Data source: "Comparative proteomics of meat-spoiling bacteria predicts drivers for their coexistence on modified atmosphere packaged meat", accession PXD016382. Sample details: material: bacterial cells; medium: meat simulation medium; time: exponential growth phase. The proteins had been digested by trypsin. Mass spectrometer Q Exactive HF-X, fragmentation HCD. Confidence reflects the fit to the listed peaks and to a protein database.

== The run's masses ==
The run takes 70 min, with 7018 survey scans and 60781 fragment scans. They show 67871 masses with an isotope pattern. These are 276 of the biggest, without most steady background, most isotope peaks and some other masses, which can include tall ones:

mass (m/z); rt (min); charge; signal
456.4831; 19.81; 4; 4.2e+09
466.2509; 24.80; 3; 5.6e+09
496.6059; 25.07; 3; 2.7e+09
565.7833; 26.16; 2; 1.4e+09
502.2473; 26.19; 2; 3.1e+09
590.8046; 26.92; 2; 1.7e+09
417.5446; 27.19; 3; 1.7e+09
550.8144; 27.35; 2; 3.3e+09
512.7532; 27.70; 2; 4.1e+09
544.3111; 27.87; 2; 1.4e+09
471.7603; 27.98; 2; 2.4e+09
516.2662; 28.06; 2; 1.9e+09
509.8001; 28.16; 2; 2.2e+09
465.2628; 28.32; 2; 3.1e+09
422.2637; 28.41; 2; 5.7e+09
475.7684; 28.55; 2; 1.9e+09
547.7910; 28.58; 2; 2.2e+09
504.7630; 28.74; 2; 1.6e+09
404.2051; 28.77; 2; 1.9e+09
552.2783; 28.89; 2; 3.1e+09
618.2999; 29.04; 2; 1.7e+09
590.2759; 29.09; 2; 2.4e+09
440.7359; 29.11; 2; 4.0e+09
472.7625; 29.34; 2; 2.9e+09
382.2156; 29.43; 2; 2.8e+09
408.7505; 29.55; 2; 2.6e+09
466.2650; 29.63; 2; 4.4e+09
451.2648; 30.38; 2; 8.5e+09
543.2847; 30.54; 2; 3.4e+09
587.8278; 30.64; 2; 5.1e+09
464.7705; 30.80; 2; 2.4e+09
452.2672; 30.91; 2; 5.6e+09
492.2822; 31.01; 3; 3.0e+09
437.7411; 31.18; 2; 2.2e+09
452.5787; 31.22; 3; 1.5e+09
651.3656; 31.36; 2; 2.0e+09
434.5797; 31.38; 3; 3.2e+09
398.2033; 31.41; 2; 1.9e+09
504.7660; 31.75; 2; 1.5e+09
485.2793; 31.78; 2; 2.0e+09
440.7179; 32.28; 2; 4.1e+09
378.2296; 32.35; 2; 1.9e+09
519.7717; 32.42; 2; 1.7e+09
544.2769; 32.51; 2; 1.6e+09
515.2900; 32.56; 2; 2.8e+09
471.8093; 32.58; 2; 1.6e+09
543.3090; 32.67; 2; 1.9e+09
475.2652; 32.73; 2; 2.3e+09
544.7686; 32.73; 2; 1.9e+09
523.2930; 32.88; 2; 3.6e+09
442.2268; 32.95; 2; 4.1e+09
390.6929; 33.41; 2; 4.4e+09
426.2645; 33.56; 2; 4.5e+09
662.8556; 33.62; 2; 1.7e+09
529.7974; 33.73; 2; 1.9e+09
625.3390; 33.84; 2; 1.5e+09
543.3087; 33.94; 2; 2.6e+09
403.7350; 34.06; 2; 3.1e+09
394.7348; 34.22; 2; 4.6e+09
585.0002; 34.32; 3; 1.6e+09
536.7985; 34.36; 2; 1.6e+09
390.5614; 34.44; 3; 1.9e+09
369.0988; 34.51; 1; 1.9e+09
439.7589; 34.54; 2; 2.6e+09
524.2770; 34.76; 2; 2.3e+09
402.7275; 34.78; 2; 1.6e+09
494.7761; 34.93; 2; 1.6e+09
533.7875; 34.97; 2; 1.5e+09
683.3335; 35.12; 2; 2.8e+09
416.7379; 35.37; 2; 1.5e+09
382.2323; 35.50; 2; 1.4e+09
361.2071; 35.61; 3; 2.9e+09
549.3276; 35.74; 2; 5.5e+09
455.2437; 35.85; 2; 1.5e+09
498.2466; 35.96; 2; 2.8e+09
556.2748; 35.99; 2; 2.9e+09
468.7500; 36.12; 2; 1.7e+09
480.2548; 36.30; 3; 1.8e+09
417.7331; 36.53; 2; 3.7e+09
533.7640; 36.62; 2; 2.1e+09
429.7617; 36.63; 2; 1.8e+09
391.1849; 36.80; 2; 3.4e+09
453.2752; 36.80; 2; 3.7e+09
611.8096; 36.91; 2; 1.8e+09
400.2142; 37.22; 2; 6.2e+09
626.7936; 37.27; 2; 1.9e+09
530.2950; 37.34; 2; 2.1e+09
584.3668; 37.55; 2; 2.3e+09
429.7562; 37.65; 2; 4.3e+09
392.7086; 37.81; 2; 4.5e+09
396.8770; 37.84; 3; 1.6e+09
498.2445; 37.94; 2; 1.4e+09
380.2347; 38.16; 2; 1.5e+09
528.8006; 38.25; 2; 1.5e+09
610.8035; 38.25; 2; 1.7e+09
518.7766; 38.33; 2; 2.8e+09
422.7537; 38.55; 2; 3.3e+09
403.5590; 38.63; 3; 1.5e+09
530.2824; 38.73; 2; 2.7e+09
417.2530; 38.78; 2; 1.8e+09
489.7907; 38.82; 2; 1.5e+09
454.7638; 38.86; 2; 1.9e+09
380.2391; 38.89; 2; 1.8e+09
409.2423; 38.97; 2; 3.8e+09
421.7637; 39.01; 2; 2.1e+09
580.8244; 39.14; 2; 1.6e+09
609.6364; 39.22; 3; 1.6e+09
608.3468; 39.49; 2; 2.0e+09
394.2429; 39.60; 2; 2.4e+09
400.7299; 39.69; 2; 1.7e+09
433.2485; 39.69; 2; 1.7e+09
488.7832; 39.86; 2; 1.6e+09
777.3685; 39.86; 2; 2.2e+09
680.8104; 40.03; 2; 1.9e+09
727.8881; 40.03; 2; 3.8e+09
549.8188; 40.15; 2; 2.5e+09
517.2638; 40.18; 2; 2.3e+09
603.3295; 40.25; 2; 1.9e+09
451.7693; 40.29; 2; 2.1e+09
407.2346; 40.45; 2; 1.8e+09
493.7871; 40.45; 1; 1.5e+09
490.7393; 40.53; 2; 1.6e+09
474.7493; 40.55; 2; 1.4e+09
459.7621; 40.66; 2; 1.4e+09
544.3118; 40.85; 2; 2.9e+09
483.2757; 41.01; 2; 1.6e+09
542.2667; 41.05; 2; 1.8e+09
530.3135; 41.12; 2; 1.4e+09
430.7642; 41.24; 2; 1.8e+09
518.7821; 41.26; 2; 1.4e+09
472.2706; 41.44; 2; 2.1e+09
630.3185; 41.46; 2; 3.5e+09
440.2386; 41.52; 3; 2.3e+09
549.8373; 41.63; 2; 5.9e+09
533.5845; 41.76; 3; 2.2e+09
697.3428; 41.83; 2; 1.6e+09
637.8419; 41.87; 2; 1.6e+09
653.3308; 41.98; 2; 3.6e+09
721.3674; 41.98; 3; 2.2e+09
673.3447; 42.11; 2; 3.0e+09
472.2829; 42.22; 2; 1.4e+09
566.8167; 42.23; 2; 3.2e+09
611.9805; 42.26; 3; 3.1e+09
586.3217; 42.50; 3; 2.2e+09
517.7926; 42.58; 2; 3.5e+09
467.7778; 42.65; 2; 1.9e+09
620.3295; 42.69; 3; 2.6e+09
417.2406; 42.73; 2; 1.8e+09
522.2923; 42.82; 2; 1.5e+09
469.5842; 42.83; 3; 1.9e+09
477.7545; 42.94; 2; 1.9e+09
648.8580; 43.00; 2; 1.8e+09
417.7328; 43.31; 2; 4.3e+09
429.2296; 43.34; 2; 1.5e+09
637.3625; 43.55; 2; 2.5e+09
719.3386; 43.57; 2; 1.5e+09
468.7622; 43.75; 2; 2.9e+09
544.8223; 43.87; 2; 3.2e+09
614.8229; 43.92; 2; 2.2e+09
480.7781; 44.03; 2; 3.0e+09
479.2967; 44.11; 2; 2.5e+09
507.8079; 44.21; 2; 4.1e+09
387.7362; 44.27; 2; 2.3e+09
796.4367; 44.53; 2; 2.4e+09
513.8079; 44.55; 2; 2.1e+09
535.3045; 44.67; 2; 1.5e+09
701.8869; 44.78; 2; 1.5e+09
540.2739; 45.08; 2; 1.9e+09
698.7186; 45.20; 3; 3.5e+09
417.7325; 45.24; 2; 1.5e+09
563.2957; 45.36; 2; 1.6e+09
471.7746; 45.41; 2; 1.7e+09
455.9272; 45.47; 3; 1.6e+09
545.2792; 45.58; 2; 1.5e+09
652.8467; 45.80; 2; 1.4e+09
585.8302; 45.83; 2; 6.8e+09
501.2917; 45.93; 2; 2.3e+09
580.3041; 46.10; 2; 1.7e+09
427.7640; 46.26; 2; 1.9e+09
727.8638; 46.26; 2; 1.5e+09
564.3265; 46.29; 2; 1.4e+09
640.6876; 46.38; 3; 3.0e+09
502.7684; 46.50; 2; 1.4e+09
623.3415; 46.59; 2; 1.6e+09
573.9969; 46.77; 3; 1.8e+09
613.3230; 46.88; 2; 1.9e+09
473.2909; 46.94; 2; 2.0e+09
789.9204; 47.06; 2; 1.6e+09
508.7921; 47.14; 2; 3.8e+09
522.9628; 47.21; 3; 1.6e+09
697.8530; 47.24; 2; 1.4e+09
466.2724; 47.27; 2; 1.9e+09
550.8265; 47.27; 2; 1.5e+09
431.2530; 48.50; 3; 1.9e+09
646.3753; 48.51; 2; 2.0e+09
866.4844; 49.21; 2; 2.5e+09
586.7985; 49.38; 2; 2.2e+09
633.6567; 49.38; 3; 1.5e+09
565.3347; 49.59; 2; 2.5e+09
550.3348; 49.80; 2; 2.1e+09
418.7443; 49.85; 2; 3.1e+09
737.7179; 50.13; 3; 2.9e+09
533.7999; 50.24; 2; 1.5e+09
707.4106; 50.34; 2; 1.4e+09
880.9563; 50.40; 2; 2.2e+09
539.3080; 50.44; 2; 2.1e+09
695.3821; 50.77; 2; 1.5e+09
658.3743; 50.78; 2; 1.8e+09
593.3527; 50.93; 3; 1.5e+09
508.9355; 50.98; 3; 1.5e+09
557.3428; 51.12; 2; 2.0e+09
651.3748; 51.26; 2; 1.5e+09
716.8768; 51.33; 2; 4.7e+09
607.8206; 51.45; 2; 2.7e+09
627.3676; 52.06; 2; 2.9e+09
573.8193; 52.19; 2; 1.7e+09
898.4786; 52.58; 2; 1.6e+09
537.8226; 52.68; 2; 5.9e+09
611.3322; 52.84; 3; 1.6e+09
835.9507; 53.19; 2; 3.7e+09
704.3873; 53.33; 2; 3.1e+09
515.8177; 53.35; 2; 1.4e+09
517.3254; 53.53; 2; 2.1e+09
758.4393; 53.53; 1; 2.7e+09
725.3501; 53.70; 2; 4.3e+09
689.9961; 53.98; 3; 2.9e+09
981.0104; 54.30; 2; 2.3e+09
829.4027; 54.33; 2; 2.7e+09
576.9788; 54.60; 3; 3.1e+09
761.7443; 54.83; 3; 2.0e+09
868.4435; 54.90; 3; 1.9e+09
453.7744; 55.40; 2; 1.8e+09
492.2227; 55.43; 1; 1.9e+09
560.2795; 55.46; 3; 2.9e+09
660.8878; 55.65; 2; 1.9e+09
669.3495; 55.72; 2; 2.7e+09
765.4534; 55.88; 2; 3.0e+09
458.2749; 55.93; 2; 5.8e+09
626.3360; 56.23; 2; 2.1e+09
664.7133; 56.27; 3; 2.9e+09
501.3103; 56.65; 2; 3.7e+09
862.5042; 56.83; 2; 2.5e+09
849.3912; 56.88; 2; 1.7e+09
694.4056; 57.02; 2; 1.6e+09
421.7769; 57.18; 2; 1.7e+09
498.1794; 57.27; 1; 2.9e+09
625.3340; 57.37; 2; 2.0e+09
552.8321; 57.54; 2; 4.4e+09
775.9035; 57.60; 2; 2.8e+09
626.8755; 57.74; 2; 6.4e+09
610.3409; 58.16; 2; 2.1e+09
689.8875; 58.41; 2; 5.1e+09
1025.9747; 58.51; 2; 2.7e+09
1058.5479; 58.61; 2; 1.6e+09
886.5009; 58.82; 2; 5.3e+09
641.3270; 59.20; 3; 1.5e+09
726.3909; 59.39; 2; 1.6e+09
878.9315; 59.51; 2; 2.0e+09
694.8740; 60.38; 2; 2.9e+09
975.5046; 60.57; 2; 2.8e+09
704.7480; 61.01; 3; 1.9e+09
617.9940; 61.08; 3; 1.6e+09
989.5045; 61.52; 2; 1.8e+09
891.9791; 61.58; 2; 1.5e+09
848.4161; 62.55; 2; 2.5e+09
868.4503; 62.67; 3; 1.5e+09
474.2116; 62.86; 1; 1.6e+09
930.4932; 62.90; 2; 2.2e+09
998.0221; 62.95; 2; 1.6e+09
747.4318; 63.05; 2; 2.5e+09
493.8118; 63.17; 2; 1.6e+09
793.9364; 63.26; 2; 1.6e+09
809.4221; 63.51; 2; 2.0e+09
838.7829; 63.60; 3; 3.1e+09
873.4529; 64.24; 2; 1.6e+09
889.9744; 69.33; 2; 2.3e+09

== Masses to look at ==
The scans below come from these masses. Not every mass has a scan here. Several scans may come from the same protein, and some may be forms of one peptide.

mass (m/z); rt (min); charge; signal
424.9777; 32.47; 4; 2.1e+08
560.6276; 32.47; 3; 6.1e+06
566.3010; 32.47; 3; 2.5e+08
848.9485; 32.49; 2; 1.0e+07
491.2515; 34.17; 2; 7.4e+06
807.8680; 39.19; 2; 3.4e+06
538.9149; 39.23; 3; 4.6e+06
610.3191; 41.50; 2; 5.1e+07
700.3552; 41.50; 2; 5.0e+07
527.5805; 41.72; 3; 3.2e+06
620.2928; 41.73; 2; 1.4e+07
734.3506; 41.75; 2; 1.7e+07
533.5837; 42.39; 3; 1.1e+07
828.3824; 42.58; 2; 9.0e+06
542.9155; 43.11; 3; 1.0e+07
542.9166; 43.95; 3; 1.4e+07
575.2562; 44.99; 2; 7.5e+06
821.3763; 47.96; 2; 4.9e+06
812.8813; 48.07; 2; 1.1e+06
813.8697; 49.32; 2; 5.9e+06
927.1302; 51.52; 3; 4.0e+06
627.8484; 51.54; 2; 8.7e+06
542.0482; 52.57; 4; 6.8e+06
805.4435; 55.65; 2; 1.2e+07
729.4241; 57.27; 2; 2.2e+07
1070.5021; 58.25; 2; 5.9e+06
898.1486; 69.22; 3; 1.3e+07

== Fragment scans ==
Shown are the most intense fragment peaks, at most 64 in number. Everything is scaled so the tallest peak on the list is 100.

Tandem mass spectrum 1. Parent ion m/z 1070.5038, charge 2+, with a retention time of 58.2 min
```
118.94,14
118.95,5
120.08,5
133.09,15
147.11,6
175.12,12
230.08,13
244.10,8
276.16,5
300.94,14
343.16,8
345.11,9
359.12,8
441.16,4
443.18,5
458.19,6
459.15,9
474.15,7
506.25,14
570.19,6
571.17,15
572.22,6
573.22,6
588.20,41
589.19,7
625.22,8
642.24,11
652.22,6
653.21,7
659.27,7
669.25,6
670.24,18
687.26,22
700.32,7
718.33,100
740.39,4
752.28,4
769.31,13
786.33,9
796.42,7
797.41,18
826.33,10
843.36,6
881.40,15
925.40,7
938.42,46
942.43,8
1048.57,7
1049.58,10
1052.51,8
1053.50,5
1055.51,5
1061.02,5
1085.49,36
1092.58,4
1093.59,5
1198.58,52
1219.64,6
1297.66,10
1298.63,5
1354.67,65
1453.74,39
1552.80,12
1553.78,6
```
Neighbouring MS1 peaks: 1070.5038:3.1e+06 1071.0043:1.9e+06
Best match: NDDNEVVGVLFGYPDTEEK
Match confidence: confident, 99%
Also possible: none found
From: GNAT family N-acetyltransferase (KII88_06290, A0AB35FZP5)
Ions assigned:
120.08 imm(F)
147.11 y1
230.08 b2
244.10 int NE
276.16 y2
343.16 int NEV
345.11 b3
359.12 int DNE
443.18 int PDTE
458.19 int DNEV
459.15 b4
474.15 int DDNE
506.25 y4
570.19 b5-H2O
571.17 b5-NH3
588.20 b5
659.27 a6
669.25 b6-H2O
670.24 b6-NH3
687.26 b6
700.32 y6-H2O
718.33 y6
769.31 b7-NH3
786.33 b7
826.33 b8-NH3
843.36 b8
881.40 y7
925.40 b9-NH3
938.42 y8
942.43 b9
1055.51 b10
1085.49 y9
1198.58 y10
1297.66 y11
1354.67 y12
1453.74 y13
1552.80 y14

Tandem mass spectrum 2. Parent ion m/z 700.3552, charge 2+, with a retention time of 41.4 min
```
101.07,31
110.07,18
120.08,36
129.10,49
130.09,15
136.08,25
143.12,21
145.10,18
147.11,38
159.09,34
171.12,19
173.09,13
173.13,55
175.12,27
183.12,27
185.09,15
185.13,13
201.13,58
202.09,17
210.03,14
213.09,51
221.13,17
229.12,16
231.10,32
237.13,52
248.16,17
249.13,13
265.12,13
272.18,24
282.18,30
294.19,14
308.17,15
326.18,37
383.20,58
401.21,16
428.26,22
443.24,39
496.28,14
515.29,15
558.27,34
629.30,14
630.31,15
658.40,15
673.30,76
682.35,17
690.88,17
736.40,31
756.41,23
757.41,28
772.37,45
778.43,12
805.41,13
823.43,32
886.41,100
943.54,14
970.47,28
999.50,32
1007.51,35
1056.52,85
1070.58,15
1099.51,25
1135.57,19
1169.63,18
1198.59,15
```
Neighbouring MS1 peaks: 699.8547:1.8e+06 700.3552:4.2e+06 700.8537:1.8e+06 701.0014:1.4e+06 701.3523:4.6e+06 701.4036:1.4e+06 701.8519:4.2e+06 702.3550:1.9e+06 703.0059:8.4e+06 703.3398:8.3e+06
Best match: ETIGLNVDDGNPR
Match confidence: confident, 99%
Also possible: none found
From: GNAT family N-acetyltransferase (KII88_06290, A0AB35FZP5)
Ions assigned:
175.12 y1
213.09 b2-H2O
231.10 b2
272.18 y2
326.18 b3-H2O
383.20 b4-H2O
401.21 b4
443.24 y4
496.28 b5-H2O
558.27 y5
673.30 y6
772.37 y7
886.41 y8
999.50 y9
1056.52 y10

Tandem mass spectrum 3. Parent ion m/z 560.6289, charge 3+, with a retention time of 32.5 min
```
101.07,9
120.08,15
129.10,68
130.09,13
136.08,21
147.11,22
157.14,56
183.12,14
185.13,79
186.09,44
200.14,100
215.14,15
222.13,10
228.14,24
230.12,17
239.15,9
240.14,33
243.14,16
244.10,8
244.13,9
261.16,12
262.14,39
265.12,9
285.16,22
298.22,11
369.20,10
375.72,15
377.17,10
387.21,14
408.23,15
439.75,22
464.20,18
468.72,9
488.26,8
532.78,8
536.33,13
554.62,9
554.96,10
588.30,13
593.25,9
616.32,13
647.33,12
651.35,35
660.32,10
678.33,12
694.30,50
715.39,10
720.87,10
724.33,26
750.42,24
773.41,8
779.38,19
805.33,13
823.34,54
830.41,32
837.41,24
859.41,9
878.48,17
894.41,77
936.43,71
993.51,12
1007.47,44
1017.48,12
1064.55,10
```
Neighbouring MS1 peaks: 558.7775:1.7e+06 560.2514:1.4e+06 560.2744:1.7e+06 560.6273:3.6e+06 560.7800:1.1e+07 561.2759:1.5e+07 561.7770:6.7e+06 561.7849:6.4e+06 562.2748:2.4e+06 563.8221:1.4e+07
Best match: (pyro)-QKFTQADGAVDKFNK
Match confidence: probable, 90%
Also possible: none found
From: Large ribosomal subunit protein bL31B (rpmE2, A0AB35FXY5)
Ions assigned:
101.07 imm(Q)
120.08 imm(F)
129.10 y1-H2O
130.09 y1-NH3
147.11 y1
222.13 b2-H2O
228.14 int GAV
240.14 b2
244.10 int ADG
244.13 y2-NH3
261.16 y2
369.20 b3-H2O
375.72 y6²⁺
387.21 b3
408.23 y3
439.75 y8²⁺
488.26 b4
532.78 y10²⁺
536.33 y4
554.62 parent-H2O³⁺
554.96 parent-H2O³⁺ iso1
588.30 y11-NH3²⁺
616.32 b5
647.33 y12²⁺
651.35 y5
720.87 y13²⁺
750.42 y6
859.41 b8
878.48 y8
993.51 y9
1064.55 y10

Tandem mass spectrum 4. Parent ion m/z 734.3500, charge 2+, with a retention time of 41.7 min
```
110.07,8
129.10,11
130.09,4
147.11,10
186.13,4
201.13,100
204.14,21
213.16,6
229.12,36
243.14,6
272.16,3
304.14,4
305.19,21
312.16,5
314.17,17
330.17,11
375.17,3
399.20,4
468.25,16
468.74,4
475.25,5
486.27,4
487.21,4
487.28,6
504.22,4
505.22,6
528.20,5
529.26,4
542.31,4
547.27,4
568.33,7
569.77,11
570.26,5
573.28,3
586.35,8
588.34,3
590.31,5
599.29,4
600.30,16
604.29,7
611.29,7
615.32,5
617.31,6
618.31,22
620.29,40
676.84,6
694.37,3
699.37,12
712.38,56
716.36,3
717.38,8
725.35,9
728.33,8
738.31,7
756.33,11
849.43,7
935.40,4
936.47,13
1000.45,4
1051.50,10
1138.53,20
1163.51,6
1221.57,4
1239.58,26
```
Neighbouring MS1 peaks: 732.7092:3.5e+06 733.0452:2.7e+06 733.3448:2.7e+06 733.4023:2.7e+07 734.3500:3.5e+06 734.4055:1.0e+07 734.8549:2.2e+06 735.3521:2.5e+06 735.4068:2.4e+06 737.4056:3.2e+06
Best match: DITSDSHPFYTGK
Match confidence: confident, 99%
Also possible: none found
From: Large ribosomal subunit protein bL31B (rpmE2, A0AB35FXY5)
Ions assigned:
110.07 imm(H)
129.10 y1-H2O
130.09 y1-NH3
147.11 y1
186.13 y2-H2O
201.13 a2
204.14 y2
229.12 b2
305.19 y3
312.16 b3-H2O
330.17 b3
399.20 b4-H2O
468.25 y4
468.74 y8²⁺
569.77 y10²⁺
611.29 y11-H2O²⁺
615.32 y5
620.29 y11²⁺
676.84 y12²⁺
694.37 y6-H2O
712.38 y6
725.35 parent-H2O²⁺
728.33 a7
738.31 b7-H2O
756.33 b7
849.43 y7
936.47 y8
1000.45 b9
1051.50 y9
1138.53 y10
1163.51 b10
1221.57 y11-H2O
1239.58 y11

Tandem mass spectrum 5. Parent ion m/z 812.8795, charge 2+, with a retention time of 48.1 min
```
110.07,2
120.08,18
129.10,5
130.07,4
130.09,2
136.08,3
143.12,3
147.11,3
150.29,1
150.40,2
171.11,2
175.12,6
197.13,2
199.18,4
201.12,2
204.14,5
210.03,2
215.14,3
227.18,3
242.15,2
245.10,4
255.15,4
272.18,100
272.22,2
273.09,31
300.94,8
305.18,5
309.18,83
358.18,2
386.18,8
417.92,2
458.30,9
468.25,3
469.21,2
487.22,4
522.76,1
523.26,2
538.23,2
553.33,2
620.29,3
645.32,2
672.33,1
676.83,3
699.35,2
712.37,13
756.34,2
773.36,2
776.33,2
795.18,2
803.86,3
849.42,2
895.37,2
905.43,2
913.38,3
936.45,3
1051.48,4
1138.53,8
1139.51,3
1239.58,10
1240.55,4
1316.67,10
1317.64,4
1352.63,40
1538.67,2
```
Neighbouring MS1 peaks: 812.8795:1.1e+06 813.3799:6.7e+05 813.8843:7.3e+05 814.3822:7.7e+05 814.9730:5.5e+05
Relative to scan 4, this peptide measures about 157.06 Da heavier. Shared peaks include that scan's y6, y7, y8, y9, y10, y11, y11²⁺ and y12²⁺. Moved by the same mass: that scan's b2 to 386.18 (b3 here), b3 to 487.22 (b4 here), b7 to 913.38 (b8 here).
Best match: (+26)-MDITSDSHPFYTGK
Match confidence: probable, 85%
Also possible: none found
From: Large ribosomal subunit protein bL31B (rpmE2, A0AB35FXY5)
Ions assigned:
110.07 imm(H)
120.08 imm(F)
129.10 y1-H2O
130.07 a1
130.09 y1-NH3
136.08 imm(Y)
147.11 y1
204.14 y2
245.10 a2
273.09 b2
305.18 y3
358.18 a3
386.18 b3
468.25 y4
469.21 b4-H2O
487.22 b4
620.29 y11²⁺
676.83 y12²⁺
712.37 y6
776.33 b7
803.86 parent-H2O²⁺
849.42 y7
895.37 b8-H2O
913.38 b8
936.45 y8
1051.48 y9
1138.53 y10
1139.51 b10-H2O
1239.58 y11
1352.63 y12

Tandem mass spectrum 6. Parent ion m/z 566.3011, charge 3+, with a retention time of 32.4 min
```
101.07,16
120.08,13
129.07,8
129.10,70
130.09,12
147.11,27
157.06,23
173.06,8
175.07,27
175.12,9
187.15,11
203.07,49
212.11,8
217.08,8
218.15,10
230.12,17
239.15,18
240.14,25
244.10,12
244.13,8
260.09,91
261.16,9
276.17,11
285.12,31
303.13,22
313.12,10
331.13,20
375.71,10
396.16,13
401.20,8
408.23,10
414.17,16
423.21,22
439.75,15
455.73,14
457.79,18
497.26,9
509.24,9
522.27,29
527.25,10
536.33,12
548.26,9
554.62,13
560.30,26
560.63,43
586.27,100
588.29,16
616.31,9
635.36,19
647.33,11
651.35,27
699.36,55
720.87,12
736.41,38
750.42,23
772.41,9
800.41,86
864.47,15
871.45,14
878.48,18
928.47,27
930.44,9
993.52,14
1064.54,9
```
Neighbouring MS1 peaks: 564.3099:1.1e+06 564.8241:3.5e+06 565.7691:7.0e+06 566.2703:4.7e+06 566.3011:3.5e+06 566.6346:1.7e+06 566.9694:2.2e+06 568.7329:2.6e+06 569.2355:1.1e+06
Against scan 3, this peptide measures about 17.02 Da heavier. Shared peaks include scan 3's y6, y6²⁺, y8, y8²⁺, y9, y10, y12²⁺ and y13²⁺.
Best match: QKFTQADGAVDKFNK
Match confidence: confident, 99%
Also possible: none found
From: Large ribosomal subunit protein bL31B (rpmE2, A0AB35FXY5)
Ions assigned:
101.07 a1
120.08 imm(F)
129.10 y1-H2O
130.09 y1-NH3
147.11 y1
239.15 b2-H2O
240.14 b2-NH3
244.10 int ADG
244.13 y2-NH3
261.16 y2
375.71 y6²⁺
401.20 b7-H2O²⁺
408.23 y3
439.75 y8²⁺
497.26 y9²⁺
536.33 y4
560.30 parent-H2O³⁺
560.63 parent-NH3³⁺
616.31 b5-NH3
647.33 y12²⁺
651.35 y5
720.87 y13²⁺
750.42 y6
878.48 y8
930.44 b9-NH3
993.52 y9
1064.54 y10

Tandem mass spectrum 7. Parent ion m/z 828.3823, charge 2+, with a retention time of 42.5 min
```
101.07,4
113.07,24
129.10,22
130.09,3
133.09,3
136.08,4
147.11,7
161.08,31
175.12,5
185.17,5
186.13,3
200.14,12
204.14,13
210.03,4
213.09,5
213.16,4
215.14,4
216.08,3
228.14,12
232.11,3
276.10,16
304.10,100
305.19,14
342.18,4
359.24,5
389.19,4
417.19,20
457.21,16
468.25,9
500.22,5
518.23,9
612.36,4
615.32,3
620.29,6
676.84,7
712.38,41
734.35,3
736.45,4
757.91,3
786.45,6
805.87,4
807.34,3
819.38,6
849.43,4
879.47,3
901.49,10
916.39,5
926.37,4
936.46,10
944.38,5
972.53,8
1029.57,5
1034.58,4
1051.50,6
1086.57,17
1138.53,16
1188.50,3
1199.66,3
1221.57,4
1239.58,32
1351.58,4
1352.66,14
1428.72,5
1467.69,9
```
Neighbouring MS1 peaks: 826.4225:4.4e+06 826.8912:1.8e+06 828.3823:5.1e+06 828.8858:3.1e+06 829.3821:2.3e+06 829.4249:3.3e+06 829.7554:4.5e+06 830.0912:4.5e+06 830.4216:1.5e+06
Against scan 5, this peptide measures about 31.01 Da heavier. Recurring here: scan 5's y6, y7, y8, y9, y10, y11, y11²⁺ and y12²⁺. Shifted by that mass: that scan's b2 to 304.10, b3 to 417.19, b4 to 518.23, b7 to 807.34, b8 to 944.38.
Best match: (cam)-MDITSDSHPFYTGK
Match confidence: likely, 80%
Also possible: M(cam)DITSDSHPFYTGK (unlikely, 10%)
From: Large ribosomal subunit protein bL31B (rpmE2, A0AB35FXY5)
Ions assigned (first sequence):
129.10 y1-H2O
130.09 y1-NH3
136.08 imm(Y)
147.11 y1
161.08 a1
186.13 y2-H2O
204.14 y2
215.14 int IT
276.10 a2
304.10 b2
305.19 y3
389.19 a3
417.19 b3
468.25 y4
500.22 b4-H2O
518.23 b4
615.32 y5
620.29 y11²⁺
676.84 y12²⁺
712.38 y6
734.35 y13²⁺
807.34 b7
819.38 parent-H2O²⁺
849.43 y7
916.39 a8
936.46 y8
944.38 b8
1051.50 y9
1138.53 y10
1221.57 y11-H2O
1239.58 y11
1351.58 b11
1352.66 y12
1467.69 y13

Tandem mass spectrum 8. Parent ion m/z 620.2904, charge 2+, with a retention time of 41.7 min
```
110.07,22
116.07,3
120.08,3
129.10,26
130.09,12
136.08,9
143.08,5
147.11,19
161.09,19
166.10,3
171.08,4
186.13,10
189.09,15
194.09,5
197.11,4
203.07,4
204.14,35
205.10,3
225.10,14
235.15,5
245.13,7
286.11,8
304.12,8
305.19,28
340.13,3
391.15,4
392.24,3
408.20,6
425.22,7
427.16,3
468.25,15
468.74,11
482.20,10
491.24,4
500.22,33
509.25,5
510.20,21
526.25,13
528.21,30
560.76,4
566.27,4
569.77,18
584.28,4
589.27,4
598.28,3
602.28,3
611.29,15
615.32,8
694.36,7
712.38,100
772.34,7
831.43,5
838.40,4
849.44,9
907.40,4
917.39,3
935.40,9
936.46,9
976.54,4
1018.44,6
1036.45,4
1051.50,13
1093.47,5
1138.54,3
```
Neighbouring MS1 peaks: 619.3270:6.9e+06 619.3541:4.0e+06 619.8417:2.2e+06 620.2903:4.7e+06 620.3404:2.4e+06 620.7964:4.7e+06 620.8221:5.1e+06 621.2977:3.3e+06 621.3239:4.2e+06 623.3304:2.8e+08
Compared with scan 4, this peptide measures about 228.12 Da lighter. The two peak together, so the shorter may have broken off the longer in the ion source. The peaks in common include scan 4's y5, y6, y7, y8, y8²⁺, y9, y10 and y10²⁺. Moved by the same mass: scan 4's b7 to 528.21 (b5 here), b9 to 772.34 (b7 here), b10 to 935.40 (b8 here).
Best match: TSDSHPFYTGK
Match confidence: confident, 99%
Also possible: none found
From: Large ribosomal subunit protein bL31B (rpmE2, A0AB35FXY5)
Ions assigned:
110.07 imm(H)
120.08 imm(F)
129.10 y1-H2O
130.09 y1-NH3
136.08 imm(Y)
147.11 y1
161.09 a2
171.08 b2-H2O
186.13 y2-H2O
189.09 b2
197.11 int SH-CO
203.07 int SD
204.14 y2
225.10 int SH
245.13 int PF
286.11 b3-H2O
304.12 b3
305.19 y3
340.13 int DSH
391.15 b4
408.20 int PFY
425.22 y7²⁺
427.16 int SDSH
468.25 y4
468.74 y8²⁺
500.22 a5
509.25 int PFYT
510.20 b5-H2O
526.25 y9²⁺
528.21 b5
560.76 y10-H2O²⁺
566.27 int PFYTG
569.77 y10²⁺
611.29 parent-H2O²⁺
615.32 y5
694.36 y6-H2O
712.38 y6
772.34 b7
831.43 y7-H2O
849.44 y7
907.40 a8
917.39 b8-H2O
935.40 b8
936.46 y8
1018.44 b9-H2O
1036.45 b9
1051.50 y9
1093.47 b10
1138.54 y10

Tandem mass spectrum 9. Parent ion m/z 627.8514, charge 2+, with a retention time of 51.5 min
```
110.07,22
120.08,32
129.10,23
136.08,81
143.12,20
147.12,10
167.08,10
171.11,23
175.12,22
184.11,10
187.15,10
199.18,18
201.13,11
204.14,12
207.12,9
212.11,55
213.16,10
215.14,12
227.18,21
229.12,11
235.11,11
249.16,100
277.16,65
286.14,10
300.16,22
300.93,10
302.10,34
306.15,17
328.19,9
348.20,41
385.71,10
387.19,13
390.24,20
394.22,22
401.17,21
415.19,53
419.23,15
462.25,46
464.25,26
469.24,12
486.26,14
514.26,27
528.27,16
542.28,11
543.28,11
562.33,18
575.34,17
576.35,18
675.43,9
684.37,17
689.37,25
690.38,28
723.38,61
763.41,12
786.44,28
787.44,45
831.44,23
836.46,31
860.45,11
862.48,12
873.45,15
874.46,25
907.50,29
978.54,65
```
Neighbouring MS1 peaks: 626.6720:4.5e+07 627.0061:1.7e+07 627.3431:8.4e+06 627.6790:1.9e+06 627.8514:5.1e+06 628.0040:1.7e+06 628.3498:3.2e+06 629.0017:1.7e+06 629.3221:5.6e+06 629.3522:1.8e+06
Best match: LYAALGFESVGK
Match confidence: confident, 99%
Also possible: none found
From: GNAT family N-acetyltransferase (KII88_06290, A0AB35FZP5)
Ions assigned:
120.08 imm(F)
129.10 y1-H2O
136.08 imm(Y)
147.12 y1
204.14 y2
249.16 a2
277.16 b2
306.15 int YAA
348.20 b3
390.24 y4
419.23 b4
723.38 y7
836.46 y8
907.50 y9
978.54 y10

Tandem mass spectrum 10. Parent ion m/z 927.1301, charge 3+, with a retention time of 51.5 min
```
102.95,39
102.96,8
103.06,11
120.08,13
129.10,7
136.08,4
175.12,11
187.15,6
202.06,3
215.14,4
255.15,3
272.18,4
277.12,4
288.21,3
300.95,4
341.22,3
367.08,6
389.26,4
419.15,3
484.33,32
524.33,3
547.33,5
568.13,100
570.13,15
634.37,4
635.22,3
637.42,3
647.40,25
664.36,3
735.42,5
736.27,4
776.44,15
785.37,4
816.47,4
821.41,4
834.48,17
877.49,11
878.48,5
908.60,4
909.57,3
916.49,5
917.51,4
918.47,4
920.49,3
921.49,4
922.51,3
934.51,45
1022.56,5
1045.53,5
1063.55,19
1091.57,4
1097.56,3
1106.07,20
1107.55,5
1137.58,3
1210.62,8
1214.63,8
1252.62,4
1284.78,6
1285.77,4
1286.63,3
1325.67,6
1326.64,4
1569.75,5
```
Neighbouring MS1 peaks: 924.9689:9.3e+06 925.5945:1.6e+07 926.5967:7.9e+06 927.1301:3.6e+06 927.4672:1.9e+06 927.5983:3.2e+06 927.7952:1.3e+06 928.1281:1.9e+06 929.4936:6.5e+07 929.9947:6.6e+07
Best match: KFLSASTVTSN(deam)DTTDFEGTEYPVIR
Match confidence: confident, 98%
Also possible: none found
From: Large ribosomal subunit protein bL31B (rpmE2, A0AB35FXY5)
Ions assigned:
120.08 imm(F)
136.08 imm(Y)
175.12 y1
277.12 int FE
288.21 y2
389.26 b3
419.15 int TSN(deam)D
484.33 y4
547.33 b5
634.37 b6
647.40 y5
735.42 b7
776.44 y6
785.37 b15²⁺
816.47 b8-H2O
834.48 b8
877.49 y7
916.49 y8-H2O
917.51 b9-H2O
934.51 y8
1022.56 b10
1045.53 y9-H2O
1063.55 y9
1137.58 b11
1210.62 y10
1252.62 b12
1325.67 y11
1569.75 b15

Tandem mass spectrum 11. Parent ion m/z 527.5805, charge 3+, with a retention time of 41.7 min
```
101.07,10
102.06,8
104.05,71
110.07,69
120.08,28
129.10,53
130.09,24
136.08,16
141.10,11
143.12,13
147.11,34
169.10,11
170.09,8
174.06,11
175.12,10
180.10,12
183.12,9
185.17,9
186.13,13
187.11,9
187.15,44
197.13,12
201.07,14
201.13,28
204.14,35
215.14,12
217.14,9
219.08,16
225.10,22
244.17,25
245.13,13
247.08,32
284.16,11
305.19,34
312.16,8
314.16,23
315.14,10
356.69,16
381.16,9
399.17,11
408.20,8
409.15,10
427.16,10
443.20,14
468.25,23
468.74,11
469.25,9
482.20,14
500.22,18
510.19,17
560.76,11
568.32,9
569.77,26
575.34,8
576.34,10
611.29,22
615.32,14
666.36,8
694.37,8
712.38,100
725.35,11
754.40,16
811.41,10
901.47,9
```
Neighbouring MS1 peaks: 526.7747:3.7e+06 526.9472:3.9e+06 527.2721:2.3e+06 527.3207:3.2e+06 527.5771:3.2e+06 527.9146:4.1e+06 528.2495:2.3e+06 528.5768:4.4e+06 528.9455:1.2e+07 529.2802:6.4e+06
Best match: MDIT(-h2o)SDSHPFYTGK
Match confidence: unlikely, 30%
Also possible: MDITS(-h2o)DSHPFYTGK (unlikely, 30%); MDITSD(-h2o)SHPFYTGK (unlikely, 25%)
From: Large ribosomal subunit protein bL31B (rpmE2, A0AB35FXY5)
Ions assigned (first sequence):
104.05 imm(M)
110.07 imm(H)
120.08 imm(F)
129.10 y1-H2O
130.09 y1-NH3
136.08 imm(Y)
147.11 y1
186.13 y2-H2O
187.11 y2-NH3
197.13 int IT(-h2o)
204.14 y2
217.14 int PF-CO
219.08 a2
225.10 int SH
245.13 int PF
247.08 b2
284.16 int IT(-h2o)S
305.19 y3
312.16 int DIT(-h2o)
356.69 y6²⁺
408.20 int PFY
427.16 int SDSH
443.20 b4
468.25 y4
468.74 y8²⁺
560.76 y10-H2O²⁺
569.77 y10²⁺
611.29 y11²⁺
615.32 y5
694.37 y6-H2O
712.38 y6
725.35 y13²⁺

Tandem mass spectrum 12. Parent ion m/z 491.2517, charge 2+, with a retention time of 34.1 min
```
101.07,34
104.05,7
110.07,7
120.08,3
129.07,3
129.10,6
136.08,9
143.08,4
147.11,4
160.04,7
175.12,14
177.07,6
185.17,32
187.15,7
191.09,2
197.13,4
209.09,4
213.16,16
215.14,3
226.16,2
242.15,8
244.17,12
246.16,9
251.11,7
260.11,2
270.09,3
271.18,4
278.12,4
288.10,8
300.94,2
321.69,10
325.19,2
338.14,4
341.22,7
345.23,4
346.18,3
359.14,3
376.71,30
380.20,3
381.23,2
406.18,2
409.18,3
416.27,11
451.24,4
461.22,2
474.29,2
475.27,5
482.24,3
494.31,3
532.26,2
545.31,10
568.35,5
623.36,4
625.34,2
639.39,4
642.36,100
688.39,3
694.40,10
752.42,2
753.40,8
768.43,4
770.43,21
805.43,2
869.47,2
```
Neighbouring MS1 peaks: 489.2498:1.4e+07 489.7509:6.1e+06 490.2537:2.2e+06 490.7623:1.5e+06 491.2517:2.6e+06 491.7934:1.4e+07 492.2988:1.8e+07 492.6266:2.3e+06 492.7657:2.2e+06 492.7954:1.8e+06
Best match: (fo)-MQAEIHPK
Match confidence: likely, 70%
Also possible: none found
From: Large ribosomal subunit protein bL31B (rpmE2, A0AB35FXY5), if the peptide is right
Ions assigned:
101.07 imm(Q)
104.05 imm(M)
110.07 imm(H)
129.10 y1-H2O
147.11 y1
160.04 b1
226.16 y2-H2O
244.17 y2
260.11 a2
270.09 b2-H2O
288.10 b2
359.14 b3
381.23 y3
482.24 parent-H2O²⁺
494.31 y4
623.36 y5
694.40 y6
805.43 y7-NH3

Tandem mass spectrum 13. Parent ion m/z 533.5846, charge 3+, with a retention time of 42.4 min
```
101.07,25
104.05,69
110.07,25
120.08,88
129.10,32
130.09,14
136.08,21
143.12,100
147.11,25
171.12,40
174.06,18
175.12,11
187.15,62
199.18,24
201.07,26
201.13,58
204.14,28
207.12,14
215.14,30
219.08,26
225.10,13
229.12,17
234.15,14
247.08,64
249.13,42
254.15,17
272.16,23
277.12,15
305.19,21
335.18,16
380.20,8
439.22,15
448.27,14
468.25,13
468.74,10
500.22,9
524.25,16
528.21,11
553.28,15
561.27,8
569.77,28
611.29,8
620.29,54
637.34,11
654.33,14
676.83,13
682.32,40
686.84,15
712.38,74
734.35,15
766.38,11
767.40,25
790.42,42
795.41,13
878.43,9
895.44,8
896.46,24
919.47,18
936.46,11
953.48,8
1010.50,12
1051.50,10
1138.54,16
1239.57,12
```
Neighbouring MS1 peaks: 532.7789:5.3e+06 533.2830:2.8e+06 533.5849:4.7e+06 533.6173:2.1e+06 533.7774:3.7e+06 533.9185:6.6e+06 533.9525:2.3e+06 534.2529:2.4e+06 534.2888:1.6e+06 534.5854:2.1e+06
Relative to scan 5, this peptide measures about 26.01 Da lighter. Recurring here: that scan's y4, y6, y8, y9, y10, y11, y11²⁺ and y12²⁺. Moved by the same mass: scan 5's b2 to 247.08.
Best match: MDITSDSHPFYTGK
Match confidence: confident, 99%
Also possible: none found
From: Large ribosomal subunit protein bL31B (rpmE2, A0AB35FXY5)
Ions assigned:
104.05 imm(M)
110.07 imm(H)
120.08 imm(F)
129.10 y1-H2O
130.09 y1-NH3
136.08 imm(Y)
147.11 y1
187.15 int IT-CO
201.13 int DI-CO
204.14 y2
215.14 int IT
219.08 a2
225.10 int SH
229.12 int DI
247.08 b2
305.19 y3
468.25 y4
468.74 y8²⁺
569.77 y10²⁺
611.29 y11-H2O²⁺
620.29 y11²⁺
676.83 y12²⁺
712.38 y6
734.35 y13²⁺
936.46 y8
1051.50 y9
1138.54 y10
1239.57 y11
Probable second peptide in the scan: FEDQVIGMK, charge 2, m/z 533.77; its peaks: b2 277.12, y3 335.18, y4 448.27, y7 790.42, y8 919.47

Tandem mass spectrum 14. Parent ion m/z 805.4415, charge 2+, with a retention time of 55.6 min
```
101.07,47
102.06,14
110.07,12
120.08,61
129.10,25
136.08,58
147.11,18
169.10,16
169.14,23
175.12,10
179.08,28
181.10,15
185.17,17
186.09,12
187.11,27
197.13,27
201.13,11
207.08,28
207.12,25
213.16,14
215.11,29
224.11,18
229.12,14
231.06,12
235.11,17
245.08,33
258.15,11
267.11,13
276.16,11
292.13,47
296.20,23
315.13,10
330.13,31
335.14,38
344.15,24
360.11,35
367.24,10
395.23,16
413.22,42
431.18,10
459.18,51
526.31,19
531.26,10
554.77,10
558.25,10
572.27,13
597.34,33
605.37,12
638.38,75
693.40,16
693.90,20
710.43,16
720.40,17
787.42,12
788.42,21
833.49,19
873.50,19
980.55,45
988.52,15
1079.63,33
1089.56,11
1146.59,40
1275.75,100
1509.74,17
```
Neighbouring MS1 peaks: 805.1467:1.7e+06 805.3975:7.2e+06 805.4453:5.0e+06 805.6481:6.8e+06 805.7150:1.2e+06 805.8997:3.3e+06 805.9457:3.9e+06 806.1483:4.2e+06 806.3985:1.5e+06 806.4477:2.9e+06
Best match: (carb)-YQPVVFLDATTGKK
Match confidence: likely, 80%
Also possible: none found
From: Large ribosomal subunit protein bL31B (rpmE2, A0AB35FXY5), if the peptide is right
Ions assigned:
101.07 imm(Q)
120.08 imm(F)
129.10 y1-H2O
136.08 imm(Y)
147.11 y1
179.08 a1
207.08 b1
296.20 int PVV
335.14 b2
531.26 b4
605.37 y6
638.38 y12²⁺
693.40 y13-H2O²⁺
693.90 y13-NH3²⁺
720.40 y7
833.49 y8
980.55 y9
1079.63 y10
1275.75 y12

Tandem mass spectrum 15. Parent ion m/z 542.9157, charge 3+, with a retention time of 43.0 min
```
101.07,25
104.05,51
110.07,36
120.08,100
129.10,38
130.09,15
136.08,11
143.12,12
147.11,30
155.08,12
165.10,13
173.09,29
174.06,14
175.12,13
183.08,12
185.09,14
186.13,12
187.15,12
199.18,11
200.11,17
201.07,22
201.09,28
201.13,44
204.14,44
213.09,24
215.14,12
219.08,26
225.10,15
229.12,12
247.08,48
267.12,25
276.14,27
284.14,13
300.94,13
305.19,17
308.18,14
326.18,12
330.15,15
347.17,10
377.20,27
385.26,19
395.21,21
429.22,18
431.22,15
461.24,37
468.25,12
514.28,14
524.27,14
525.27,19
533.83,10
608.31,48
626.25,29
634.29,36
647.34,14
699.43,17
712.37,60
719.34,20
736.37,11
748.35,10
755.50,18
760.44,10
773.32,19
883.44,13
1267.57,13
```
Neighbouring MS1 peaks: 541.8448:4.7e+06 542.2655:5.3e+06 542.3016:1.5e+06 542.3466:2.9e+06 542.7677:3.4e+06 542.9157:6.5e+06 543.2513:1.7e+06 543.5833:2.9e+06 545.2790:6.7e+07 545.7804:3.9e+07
Best match: MDITSDS(fo)HPFYTGK
Match confidence: possible, 40%
Also possible: MDITS(fo)DSHPFYTGK (unlikely, 35%); MDIT(fo)SDSHPFYTGK (unlikely, 15%)
From: Large ribosomal subunit protein bL31B (rpmE2, A0AB35FXY5)
Ions assigned (first sequence):
104.05 imm(M)
110.07 imm(H)
120.08 imm(F)
129.10 y1-H2O
130.09 y1-NH3
136.08 imm(Y)
147.11 y1
186.13 y2-H2O
204.14 y2
219.08 a2
247.08 b2
305.19 y3
468.25 y4
634.29 y11²⁺
712.37 y6
748.35 y13²⁺
1267.57 y11

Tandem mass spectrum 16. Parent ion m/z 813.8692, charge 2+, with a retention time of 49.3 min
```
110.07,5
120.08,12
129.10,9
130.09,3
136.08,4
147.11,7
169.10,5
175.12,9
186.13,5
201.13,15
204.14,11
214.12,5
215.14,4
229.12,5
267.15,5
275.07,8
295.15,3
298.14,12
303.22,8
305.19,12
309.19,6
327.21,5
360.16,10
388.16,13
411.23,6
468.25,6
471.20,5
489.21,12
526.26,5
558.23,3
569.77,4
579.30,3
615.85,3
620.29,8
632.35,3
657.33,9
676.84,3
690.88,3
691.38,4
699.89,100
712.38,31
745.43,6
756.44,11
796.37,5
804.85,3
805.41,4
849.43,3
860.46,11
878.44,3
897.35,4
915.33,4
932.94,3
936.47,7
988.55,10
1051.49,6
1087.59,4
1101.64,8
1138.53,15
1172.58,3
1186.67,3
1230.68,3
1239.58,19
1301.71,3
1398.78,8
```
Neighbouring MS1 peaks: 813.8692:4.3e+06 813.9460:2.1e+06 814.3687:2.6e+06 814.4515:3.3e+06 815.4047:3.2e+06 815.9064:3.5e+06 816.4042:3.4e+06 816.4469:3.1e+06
Against scan 13, the neutral mass is about 27.99 Da heavier. Recurring here: scan 13's y6, y8, y9, y10, y10²⁺, y11, y11²⁺ and y12²⁺. Moved by the same mass: scan 13's b2 to 275.07.
Best match: (fo)-MDITSDSHPFYTGK
Match confidence: probable, 85%
Also possible: none found
From: Large ribosomal subunit protein bL31B (rpmE2, A0AB35FXY5)
Ions assigned:
110.07 imm(H)
120.08 imm(F)
129.10 y1-H2O
130.09 y1-NH3
136.08 imm(Y)
147.11 y1
186.13 y2-H2O
201.13 int DI-CO
204.14 y2
215.14 int IT
229.12 int DI
275.07 b2
305.19 y3
360.16 a3
388.16 b3
468.25 y4
471.20 b4-H2O
489.21 b4
526.26 y9²⁺
558.23 b5-H2O
569.77 y10²⁺
620.29 y11²⁺
676.84 y12²⁺
712.38 y6
849.43 y7
897.35 b8-H2O
936.47 y8
1051.49 y9
1138.53 y10
1239.58 y11

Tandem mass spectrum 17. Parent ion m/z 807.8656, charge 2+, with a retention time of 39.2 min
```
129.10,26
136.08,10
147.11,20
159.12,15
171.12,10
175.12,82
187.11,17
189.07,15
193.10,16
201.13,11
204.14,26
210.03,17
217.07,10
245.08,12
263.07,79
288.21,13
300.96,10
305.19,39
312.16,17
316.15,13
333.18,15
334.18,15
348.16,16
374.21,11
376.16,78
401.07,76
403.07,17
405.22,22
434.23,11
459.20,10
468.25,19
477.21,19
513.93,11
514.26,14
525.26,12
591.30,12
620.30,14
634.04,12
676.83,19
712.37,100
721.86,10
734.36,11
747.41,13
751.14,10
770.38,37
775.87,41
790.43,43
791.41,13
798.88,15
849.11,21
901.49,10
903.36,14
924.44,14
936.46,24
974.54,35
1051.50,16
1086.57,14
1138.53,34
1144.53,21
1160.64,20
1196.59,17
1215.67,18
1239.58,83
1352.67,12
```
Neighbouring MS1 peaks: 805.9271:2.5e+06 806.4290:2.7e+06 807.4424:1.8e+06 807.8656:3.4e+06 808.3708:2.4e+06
Compared with scan 13, this peptide measures about 15.98 Da heavier. Shared peaks include scan 13's y4, y6, y8, y9, y10, y11, y11²⁺ and y12²⁺.
Best match: M(ox)DITSDSHPFYTGK
Match confidence: probable, 90%
Also possible: none found
From: Large ribosomal subunit protein bL31B (rpmE2, A0AB35FXY5)
Ions assigned:
129.10 y1-H2O
136.08 imm(Y)
147.11 y1
187.11 y2-NH3
204.14 y2
263.07 b2
305.19 y3
312.16 b3-CH4SO
348.16 a3
376.16 b3
459.20 b4-H2O
468.25 y4
477.21 b4
620.30 y11²⁺
676.83 y12²⁺
712.37 y6
775.87 parent-CH4SO²⁺
903.36 b8
936.46 y8
1051.50 y9
1138.53 y10
1239.58 y11
1352.67 y12

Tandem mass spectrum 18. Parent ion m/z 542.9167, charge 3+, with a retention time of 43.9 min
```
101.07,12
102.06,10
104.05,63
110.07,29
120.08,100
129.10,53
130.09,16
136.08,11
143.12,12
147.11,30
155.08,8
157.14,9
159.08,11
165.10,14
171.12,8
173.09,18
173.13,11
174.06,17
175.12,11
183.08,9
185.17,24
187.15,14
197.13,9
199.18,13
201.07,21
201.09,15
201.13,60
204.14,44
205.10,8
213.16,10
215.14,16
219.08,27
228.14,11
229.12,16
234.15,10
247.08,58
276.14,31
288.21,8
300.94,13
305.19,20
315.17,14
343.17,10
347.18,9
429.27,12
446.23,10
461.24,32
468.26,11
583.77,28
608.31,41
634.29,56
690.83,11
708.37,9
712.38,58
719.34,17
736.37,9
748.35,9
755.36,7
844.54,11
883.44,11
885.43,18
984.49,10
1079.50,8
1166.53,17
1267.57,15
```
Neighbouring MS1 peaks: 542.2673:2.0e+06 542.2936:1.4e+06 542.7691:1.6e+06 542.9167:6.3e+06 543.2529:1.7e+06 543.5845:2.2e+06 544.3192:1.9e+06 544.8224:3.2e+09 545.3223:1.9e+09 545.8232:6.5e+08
The same neutral mass as scan 16, at another charge, but 5 min earlier. A modification may sit on another residue here, which would move the fragments between the two sites. Shared peaks include scan 16's y1, y2, y3 and y6.
Best match: MDITSDS(fo)HPFYTGK
Match confidence: likely, 80%
Also possible: MDITS(fo)DSHPFYTGK (unlikely, 5%)
From: Large ribosomal subunit protein bL31B (rpmE2, A0AB35FXY5)
Ions assigned (first sequence):
104.05 imm(M)
110.07 imm(H)
120.08 imm(F)
129.10 y1-H2O
130.09 y1-NH3
136.08 imm(Y)
147.11 y1
159.08 int TG
187.15 int IT-CO
197.13 int IT-H2O
201.13 int DI-CO
204.14 y2
215.14 int IT
219.08 a2
229.12 int DI
247.08 b2
305.19 y3
583.77 y10²⁺
634.29 y11²⁺
690.83 y12²⁺
712.38 y6
748.35 y13²⁺
1079.50 y9
1166.53 y10
1267.57 y11

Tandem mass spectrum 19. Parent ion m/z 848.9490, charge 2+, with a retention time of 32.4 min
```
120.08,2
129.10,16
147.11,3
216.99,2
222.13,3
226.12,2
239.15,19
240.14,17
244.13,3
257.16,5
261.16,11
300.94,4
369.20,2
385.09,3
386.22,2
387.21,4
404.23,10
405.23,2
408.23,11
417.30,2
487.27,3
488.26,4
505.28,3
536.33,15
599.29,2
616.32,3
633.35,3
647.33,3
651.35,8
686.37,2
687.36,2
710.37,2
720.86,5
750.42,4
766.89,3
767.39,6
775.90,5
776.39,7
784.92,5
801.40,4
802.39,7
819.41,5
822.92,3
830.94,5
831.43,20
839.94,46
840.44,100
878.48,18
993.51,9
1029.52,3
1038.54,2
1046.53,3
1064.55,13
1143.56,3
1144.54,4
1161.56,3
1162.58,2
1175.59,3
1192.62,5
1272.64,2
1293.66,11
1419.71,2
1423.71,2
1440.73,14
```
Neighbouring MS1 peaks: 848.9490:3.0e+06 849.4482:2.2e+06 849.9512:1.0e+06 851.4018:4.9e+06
The same neutral mass as scan 6, at another charge and at about the same time. Shared peaks include that scan's y4, y5, y6, y8, y9, y10, y12²⁺ and y13²⁺.
Best match: QKFTQADGAVDKFNK
Match confidence: confident, 99%
Also possible: none found
From: Large ribosomal subunit protein bL31B (rpmE2, A0AB35FXY5)
Ions assigned:
120.08 imm(F)
129.10 y1-H2O
147.11 y1
239.15 b2-H2O
240.14 b2-NH3
244.13 y2-NH3
257.16 b2
261.16 y2
386.22 b3-H2O
387.21 b3-NH3
404.23 b3
408.23 y3
487.27 b4-H2O
488.26 b4-NH3
505.28 b4
536.33 y4
616.32 b5-NH3
633.35 b5
647.33 y12²⁺
651.35 y5
686.37 b6-H2O
687.36 b6-NH3
710.37 b13-NH3²⁺
720.86 y13²⁺
750.42 y6
766.89 b14-H2O²⁺
767.39 b14-NH3²⁺
775.90 b14²⁺
776.39 b14²⁺ iso1
784.92 y14²⁺
801.40 b7-H2O
802.39 b7-NH3
819.41 b7
839.94 parent-H2O²⁺
840.44 parent-NH3²⁺
878.48 y8
993.51 y9
1029.52 b10-NH3
1046.53 b10
1064.55 y10
1143.56 b11-H2O
1144.54 b11-NH3
1161.56 b11
1175.59 y11-NH3
1192.62 y11
1272.64 b12-NH3
1293.66 y12
1419.71 b13-NH3
1423.71 y13-NH3
1440.73 y13

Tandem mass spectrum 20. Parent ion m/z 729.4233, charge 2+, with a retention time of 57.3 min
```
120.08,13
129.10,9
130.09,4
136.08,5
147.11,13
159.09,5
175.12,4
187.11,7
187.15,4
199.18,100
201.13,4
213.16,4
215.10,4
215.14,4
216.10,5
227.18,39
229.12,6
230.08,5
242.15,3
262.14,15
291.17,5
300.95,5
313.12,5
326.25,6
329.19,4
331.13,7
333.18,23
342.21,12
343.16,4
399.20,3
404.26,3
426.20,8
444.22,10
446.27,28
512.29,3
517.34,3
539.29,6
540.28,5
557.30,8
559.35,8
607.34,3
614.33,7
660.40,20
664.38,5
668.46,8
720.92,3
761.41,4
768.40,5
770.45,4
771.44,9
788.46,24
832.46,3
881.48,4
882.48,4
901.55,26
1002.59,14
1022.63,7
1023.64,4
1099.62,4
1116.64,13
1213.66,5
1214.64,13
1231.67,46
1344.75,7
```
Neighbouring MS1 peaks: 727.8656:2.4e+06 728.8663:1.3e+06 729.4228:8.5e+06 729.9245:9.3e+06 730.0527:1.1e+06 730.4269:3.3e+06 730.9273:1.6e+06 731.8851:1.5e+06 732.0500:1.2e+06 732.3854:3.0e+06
Best match: ILDNTLQTILADK
Match confidence: confident, 99%
Also possible: none found
From: GNAT family N-acetyltransferase (KII88_06290, A0AB35FZP5)
Ions assigned:
129.10 y1-H2O
130.09 y1-NH3
147.11 y1
187.15 int TL-CO
199.18 a2
201.13 int LD-CO
215.14 int TL
216.10 int NT
227.18 b2
229.12 int LD
230.08 int DN
242.15 int LQ
262.14 y2
313.12 int DNT-H2O
329.19 int NTL
331.13 int DNT
333.18 y3
342.21 b3
343.16 int LDN
444.22 int LDNT
446.27 y4
539.29 b5-H2O
540.28 b5-NH3
557.30 b5
559.35 y5
660.40 y6
770.45 y7-H2O
771.44 y7-NH3
788.46 y7
881.48 b8-H2O
882.48 b8-H2O iso1
901.55 y8
1002.59 y9
1099.62 y10-NH3
1116.64 y10
1213.66 y11-H2O
1214.64 y11-NH3
1231.67 y11
1344.75 y12

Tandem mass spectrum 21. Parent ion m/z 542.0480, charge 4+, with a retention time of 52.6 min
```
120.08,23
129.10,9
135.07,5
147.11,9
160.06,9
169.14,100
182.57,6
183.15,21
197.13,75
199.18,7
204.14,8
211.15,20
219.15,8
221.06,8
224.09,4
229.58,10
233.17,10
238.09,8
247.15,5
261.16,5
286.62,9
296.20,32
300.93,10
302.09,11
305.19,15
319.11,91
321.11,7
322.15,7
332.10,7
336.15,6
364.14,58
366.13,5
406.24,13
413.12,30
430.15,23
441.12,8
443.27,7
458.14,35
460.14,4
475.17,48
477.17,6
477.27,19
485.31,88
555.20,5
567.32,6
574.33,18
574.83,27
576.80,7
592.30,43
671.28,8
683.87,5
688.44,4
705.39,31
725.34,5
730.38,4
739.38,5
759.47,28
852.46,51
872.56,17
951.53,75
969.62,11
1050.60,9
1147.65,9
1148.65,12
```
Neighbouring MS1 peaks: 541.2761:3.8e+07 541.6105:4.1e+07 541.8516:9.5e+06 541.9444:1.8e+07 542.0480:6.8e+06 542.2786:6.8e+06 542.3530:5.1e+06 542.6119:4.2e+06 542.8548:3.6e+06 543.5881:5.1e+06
Best match: no reliable match

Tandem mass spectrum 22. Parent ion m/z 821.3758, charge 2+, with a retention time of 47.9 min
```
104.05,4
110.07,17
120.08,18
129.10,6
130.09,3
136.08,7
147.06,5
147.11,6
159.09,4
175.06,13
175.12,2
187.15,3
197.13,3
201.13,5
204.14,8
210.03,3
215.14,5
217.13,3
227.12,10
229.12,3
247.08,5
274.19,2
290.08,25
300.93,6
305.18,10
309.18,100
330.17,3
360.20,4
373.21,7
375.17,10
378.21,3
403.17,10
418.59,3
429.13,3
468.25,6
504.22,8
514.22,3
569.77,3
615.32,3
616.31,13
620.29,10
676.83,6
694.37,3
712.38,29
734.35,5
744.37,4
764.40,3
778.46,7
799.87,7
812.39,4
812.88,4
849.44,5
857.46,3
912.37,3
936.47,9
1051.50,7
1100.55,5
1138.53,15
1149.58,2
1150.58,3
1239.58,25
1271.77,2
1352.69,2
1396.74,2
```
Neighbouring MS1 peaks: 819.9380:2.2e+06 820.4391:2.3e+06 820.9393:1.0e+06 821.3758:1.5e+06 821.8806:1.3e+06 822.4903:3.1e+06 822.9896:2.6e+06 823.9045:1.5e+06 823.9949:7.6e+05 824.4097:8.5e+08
Relative to scan 13, the neutral mass is about 43.01 Da heavier. Recurring here: scan 13's y8, y9, y10, y10²⁺, y11, y11²⁺, y12²⁺ and y13²⁺. Shifted by that mass: scan 13's b2 to 290.08.
Best match: (carb)-MDITSDSHPFYTGK
Match confidence: probable, 90%
Also possible: none found
From: Large ribosomal subunit protein bL31B (rpmE2, A0AB35FXY5)
Ions assigned:
104.05 imm(M)
110.07 imm(H)
120.08 imm(F)
129.10 y1-H2O
130.09 y1-NH3
136.08 imm(Y)
147.06 a1
147.11 y1
175.06 b1
187.15 int IT-CO
197.13 int IT-H2O
201.13 int DI-CO
204.14 y2
215.14 int IT
229.12 int DI
290.08 b2
305.18 y3
330.17 int DIT
375.17 a3
403.17 b3
468.25 y4
504.22 b4
569.77 y10²⁺
615.32 y5
620.29 y11²⁺
676.83 y12²⁺
694.37 y6-H2O
712.38 y6
734.35 y13²⁺
849.44 y7
912.37 b8-H2O
936.47 y8
1051.50 y9
1138.53 y10
1239.58 y11

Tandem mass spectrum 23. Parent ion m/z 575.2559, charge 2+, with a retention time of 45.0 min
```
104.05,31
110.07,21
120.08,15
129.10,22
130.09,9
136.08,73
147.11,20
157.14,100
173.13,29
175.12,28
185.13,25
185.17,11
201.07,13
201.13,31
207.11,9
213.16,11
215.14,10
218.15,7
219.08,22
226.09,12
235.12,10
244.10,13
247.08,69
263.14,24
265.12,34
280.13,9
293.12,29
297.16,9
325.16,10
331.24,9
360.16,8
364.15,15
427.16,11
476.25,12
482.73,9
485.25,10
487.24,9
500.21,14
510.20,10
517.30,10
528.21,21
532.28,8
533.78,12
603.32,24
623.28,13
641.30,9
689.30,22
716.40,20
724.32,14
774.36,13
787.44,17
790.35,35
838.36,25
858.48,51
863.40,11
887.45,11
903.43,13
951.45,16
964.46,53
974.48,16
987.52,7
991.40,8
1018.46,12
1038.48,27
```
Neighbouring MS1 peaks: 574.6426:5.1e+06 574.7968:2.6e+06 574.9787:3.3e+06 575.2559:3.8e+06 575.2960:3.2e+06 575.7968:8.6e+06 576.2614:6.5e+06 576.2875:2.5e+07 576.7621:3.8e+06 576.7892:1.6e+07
Against scan 13, the neutral mass is about 449.23 Da lighter. Recurring here: that scan's b2. Shifted by that mass: scan 13's y6 to 263.14 (y2 here), y8 to 487.24 (y4 here), y10 to 689.30 (y6 here), y11 to 790.35 (y7 here).
Best match: MDITSDSHPF
Match confidence: confident, 99%
Also possible: none found
From: Large ribosomal subunit protein bL31B (rpmE2, A0AB35FXY5)
Ions assigned:
104.05 imm(M)
110.07 imm(H)
120.08 imm(F)
219.08 a2
247.08 b2
263.14 y2
360.16 b3
427.16 int SDSH
487.24 y4
689.30 y6
790.35 y7
903.43 y8
1018.46 y9

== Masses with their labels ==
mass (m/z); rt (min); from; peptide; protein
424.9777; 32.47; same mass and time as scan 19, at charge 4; QKFTQADGAVDKFNK; rpmE2
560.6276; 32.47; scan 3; (pyro)-QKFTQADGAVDKFNK; rpmE2
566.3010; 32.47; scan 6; QKFTQADGAVDKFNK; rpmE2
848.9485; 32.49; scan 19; QKFTQADGAVDKFNK; rpmE2
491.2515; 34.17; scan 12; (fo)-MQAEIHPK (uncertain); rpmE2, if the peptide is right
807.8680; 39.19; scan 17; M(ox)DITSDSHPFYTGK; rpmE2
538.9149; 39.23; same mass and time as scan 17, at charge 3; M(ox)DITSDSHPFYTGK; rpmE2
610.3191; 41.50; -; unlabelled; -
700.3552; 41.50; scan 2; ETIGLNVDDGNPR; GNAT family N-acetyltransferase (A0AB35FZP5)
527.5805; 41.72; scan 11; MDIT(-h2o)SDSHPFYTGK (site uncertain); rpmE2
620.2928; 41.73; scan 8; TSDSHPFYTGK; rpmE2
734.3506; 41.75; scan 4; DITSDSHPFYTGK; rpmE2
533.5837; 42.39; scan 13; MDITSDSHPFYTGK; rpmE2
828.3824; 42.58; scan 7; (cam)-MDITSDSHPFYTGK (site uncertain); rpmE2
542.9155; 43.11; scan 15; MDITSDS(fo)HPFYTGK (site uncertain); rpmE2
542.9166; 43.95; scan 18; MDITSDS(fo)HPFYTGK (site uncertain); rpmE2
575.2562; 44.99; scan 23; MDITSDSHPF; rpmE2
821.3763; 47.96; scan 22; (carb)-MDITSDSHPFYTGK; rpmE2
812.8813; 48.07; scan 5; (+26)-MDITSDSHPFYTGK; rpmE2
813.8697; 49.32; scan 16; (fo)-MDITSDSHPFYTGK; rpmE2
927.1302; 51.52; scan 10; KFLSASTVTSN(deam)DTTDFEGTEYPVIR; rpmE2
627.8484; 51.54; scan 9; LYAALGFESVGK; GNAT family N-acetyltransferase (A0AB35FZP5)
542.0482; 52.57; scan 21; unlabelled; -
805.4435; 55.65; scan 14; (carb)-YQPVVFLDATTGKK (uncertain); rpmE2, if the peptide is right
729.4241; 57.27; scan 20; ILDNTLQTILADK; GNAT family N-acetyltransferase (A0AB35FZP5)
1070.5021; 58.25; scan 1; NDDNEVVGVLFGYPDTEEK; GNAT family N-acetyltransferase (A0AB35FZP5)
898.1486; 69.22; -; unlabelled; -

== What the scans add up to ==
- Scans 1, 2, 9 and 20: 4 peptides of GNAT family N-acetyltransferase (KII88_06290, A0AB35FZP5). These scans cover residues 64-95, 147-159 and 163-174 of its 189 residues.
- Scans 3, 4, 5, 6, 7, 8, 10, 11, 13, 15, 16, 17, 18, 19, 22 and 23: 6 peptides of Large ribosomal subunit protein bL31B (rpmE2, A0AB35FXY5). These scans cover residues 22-75 of its 88 residues. Scans 12 and 14 may belong here too.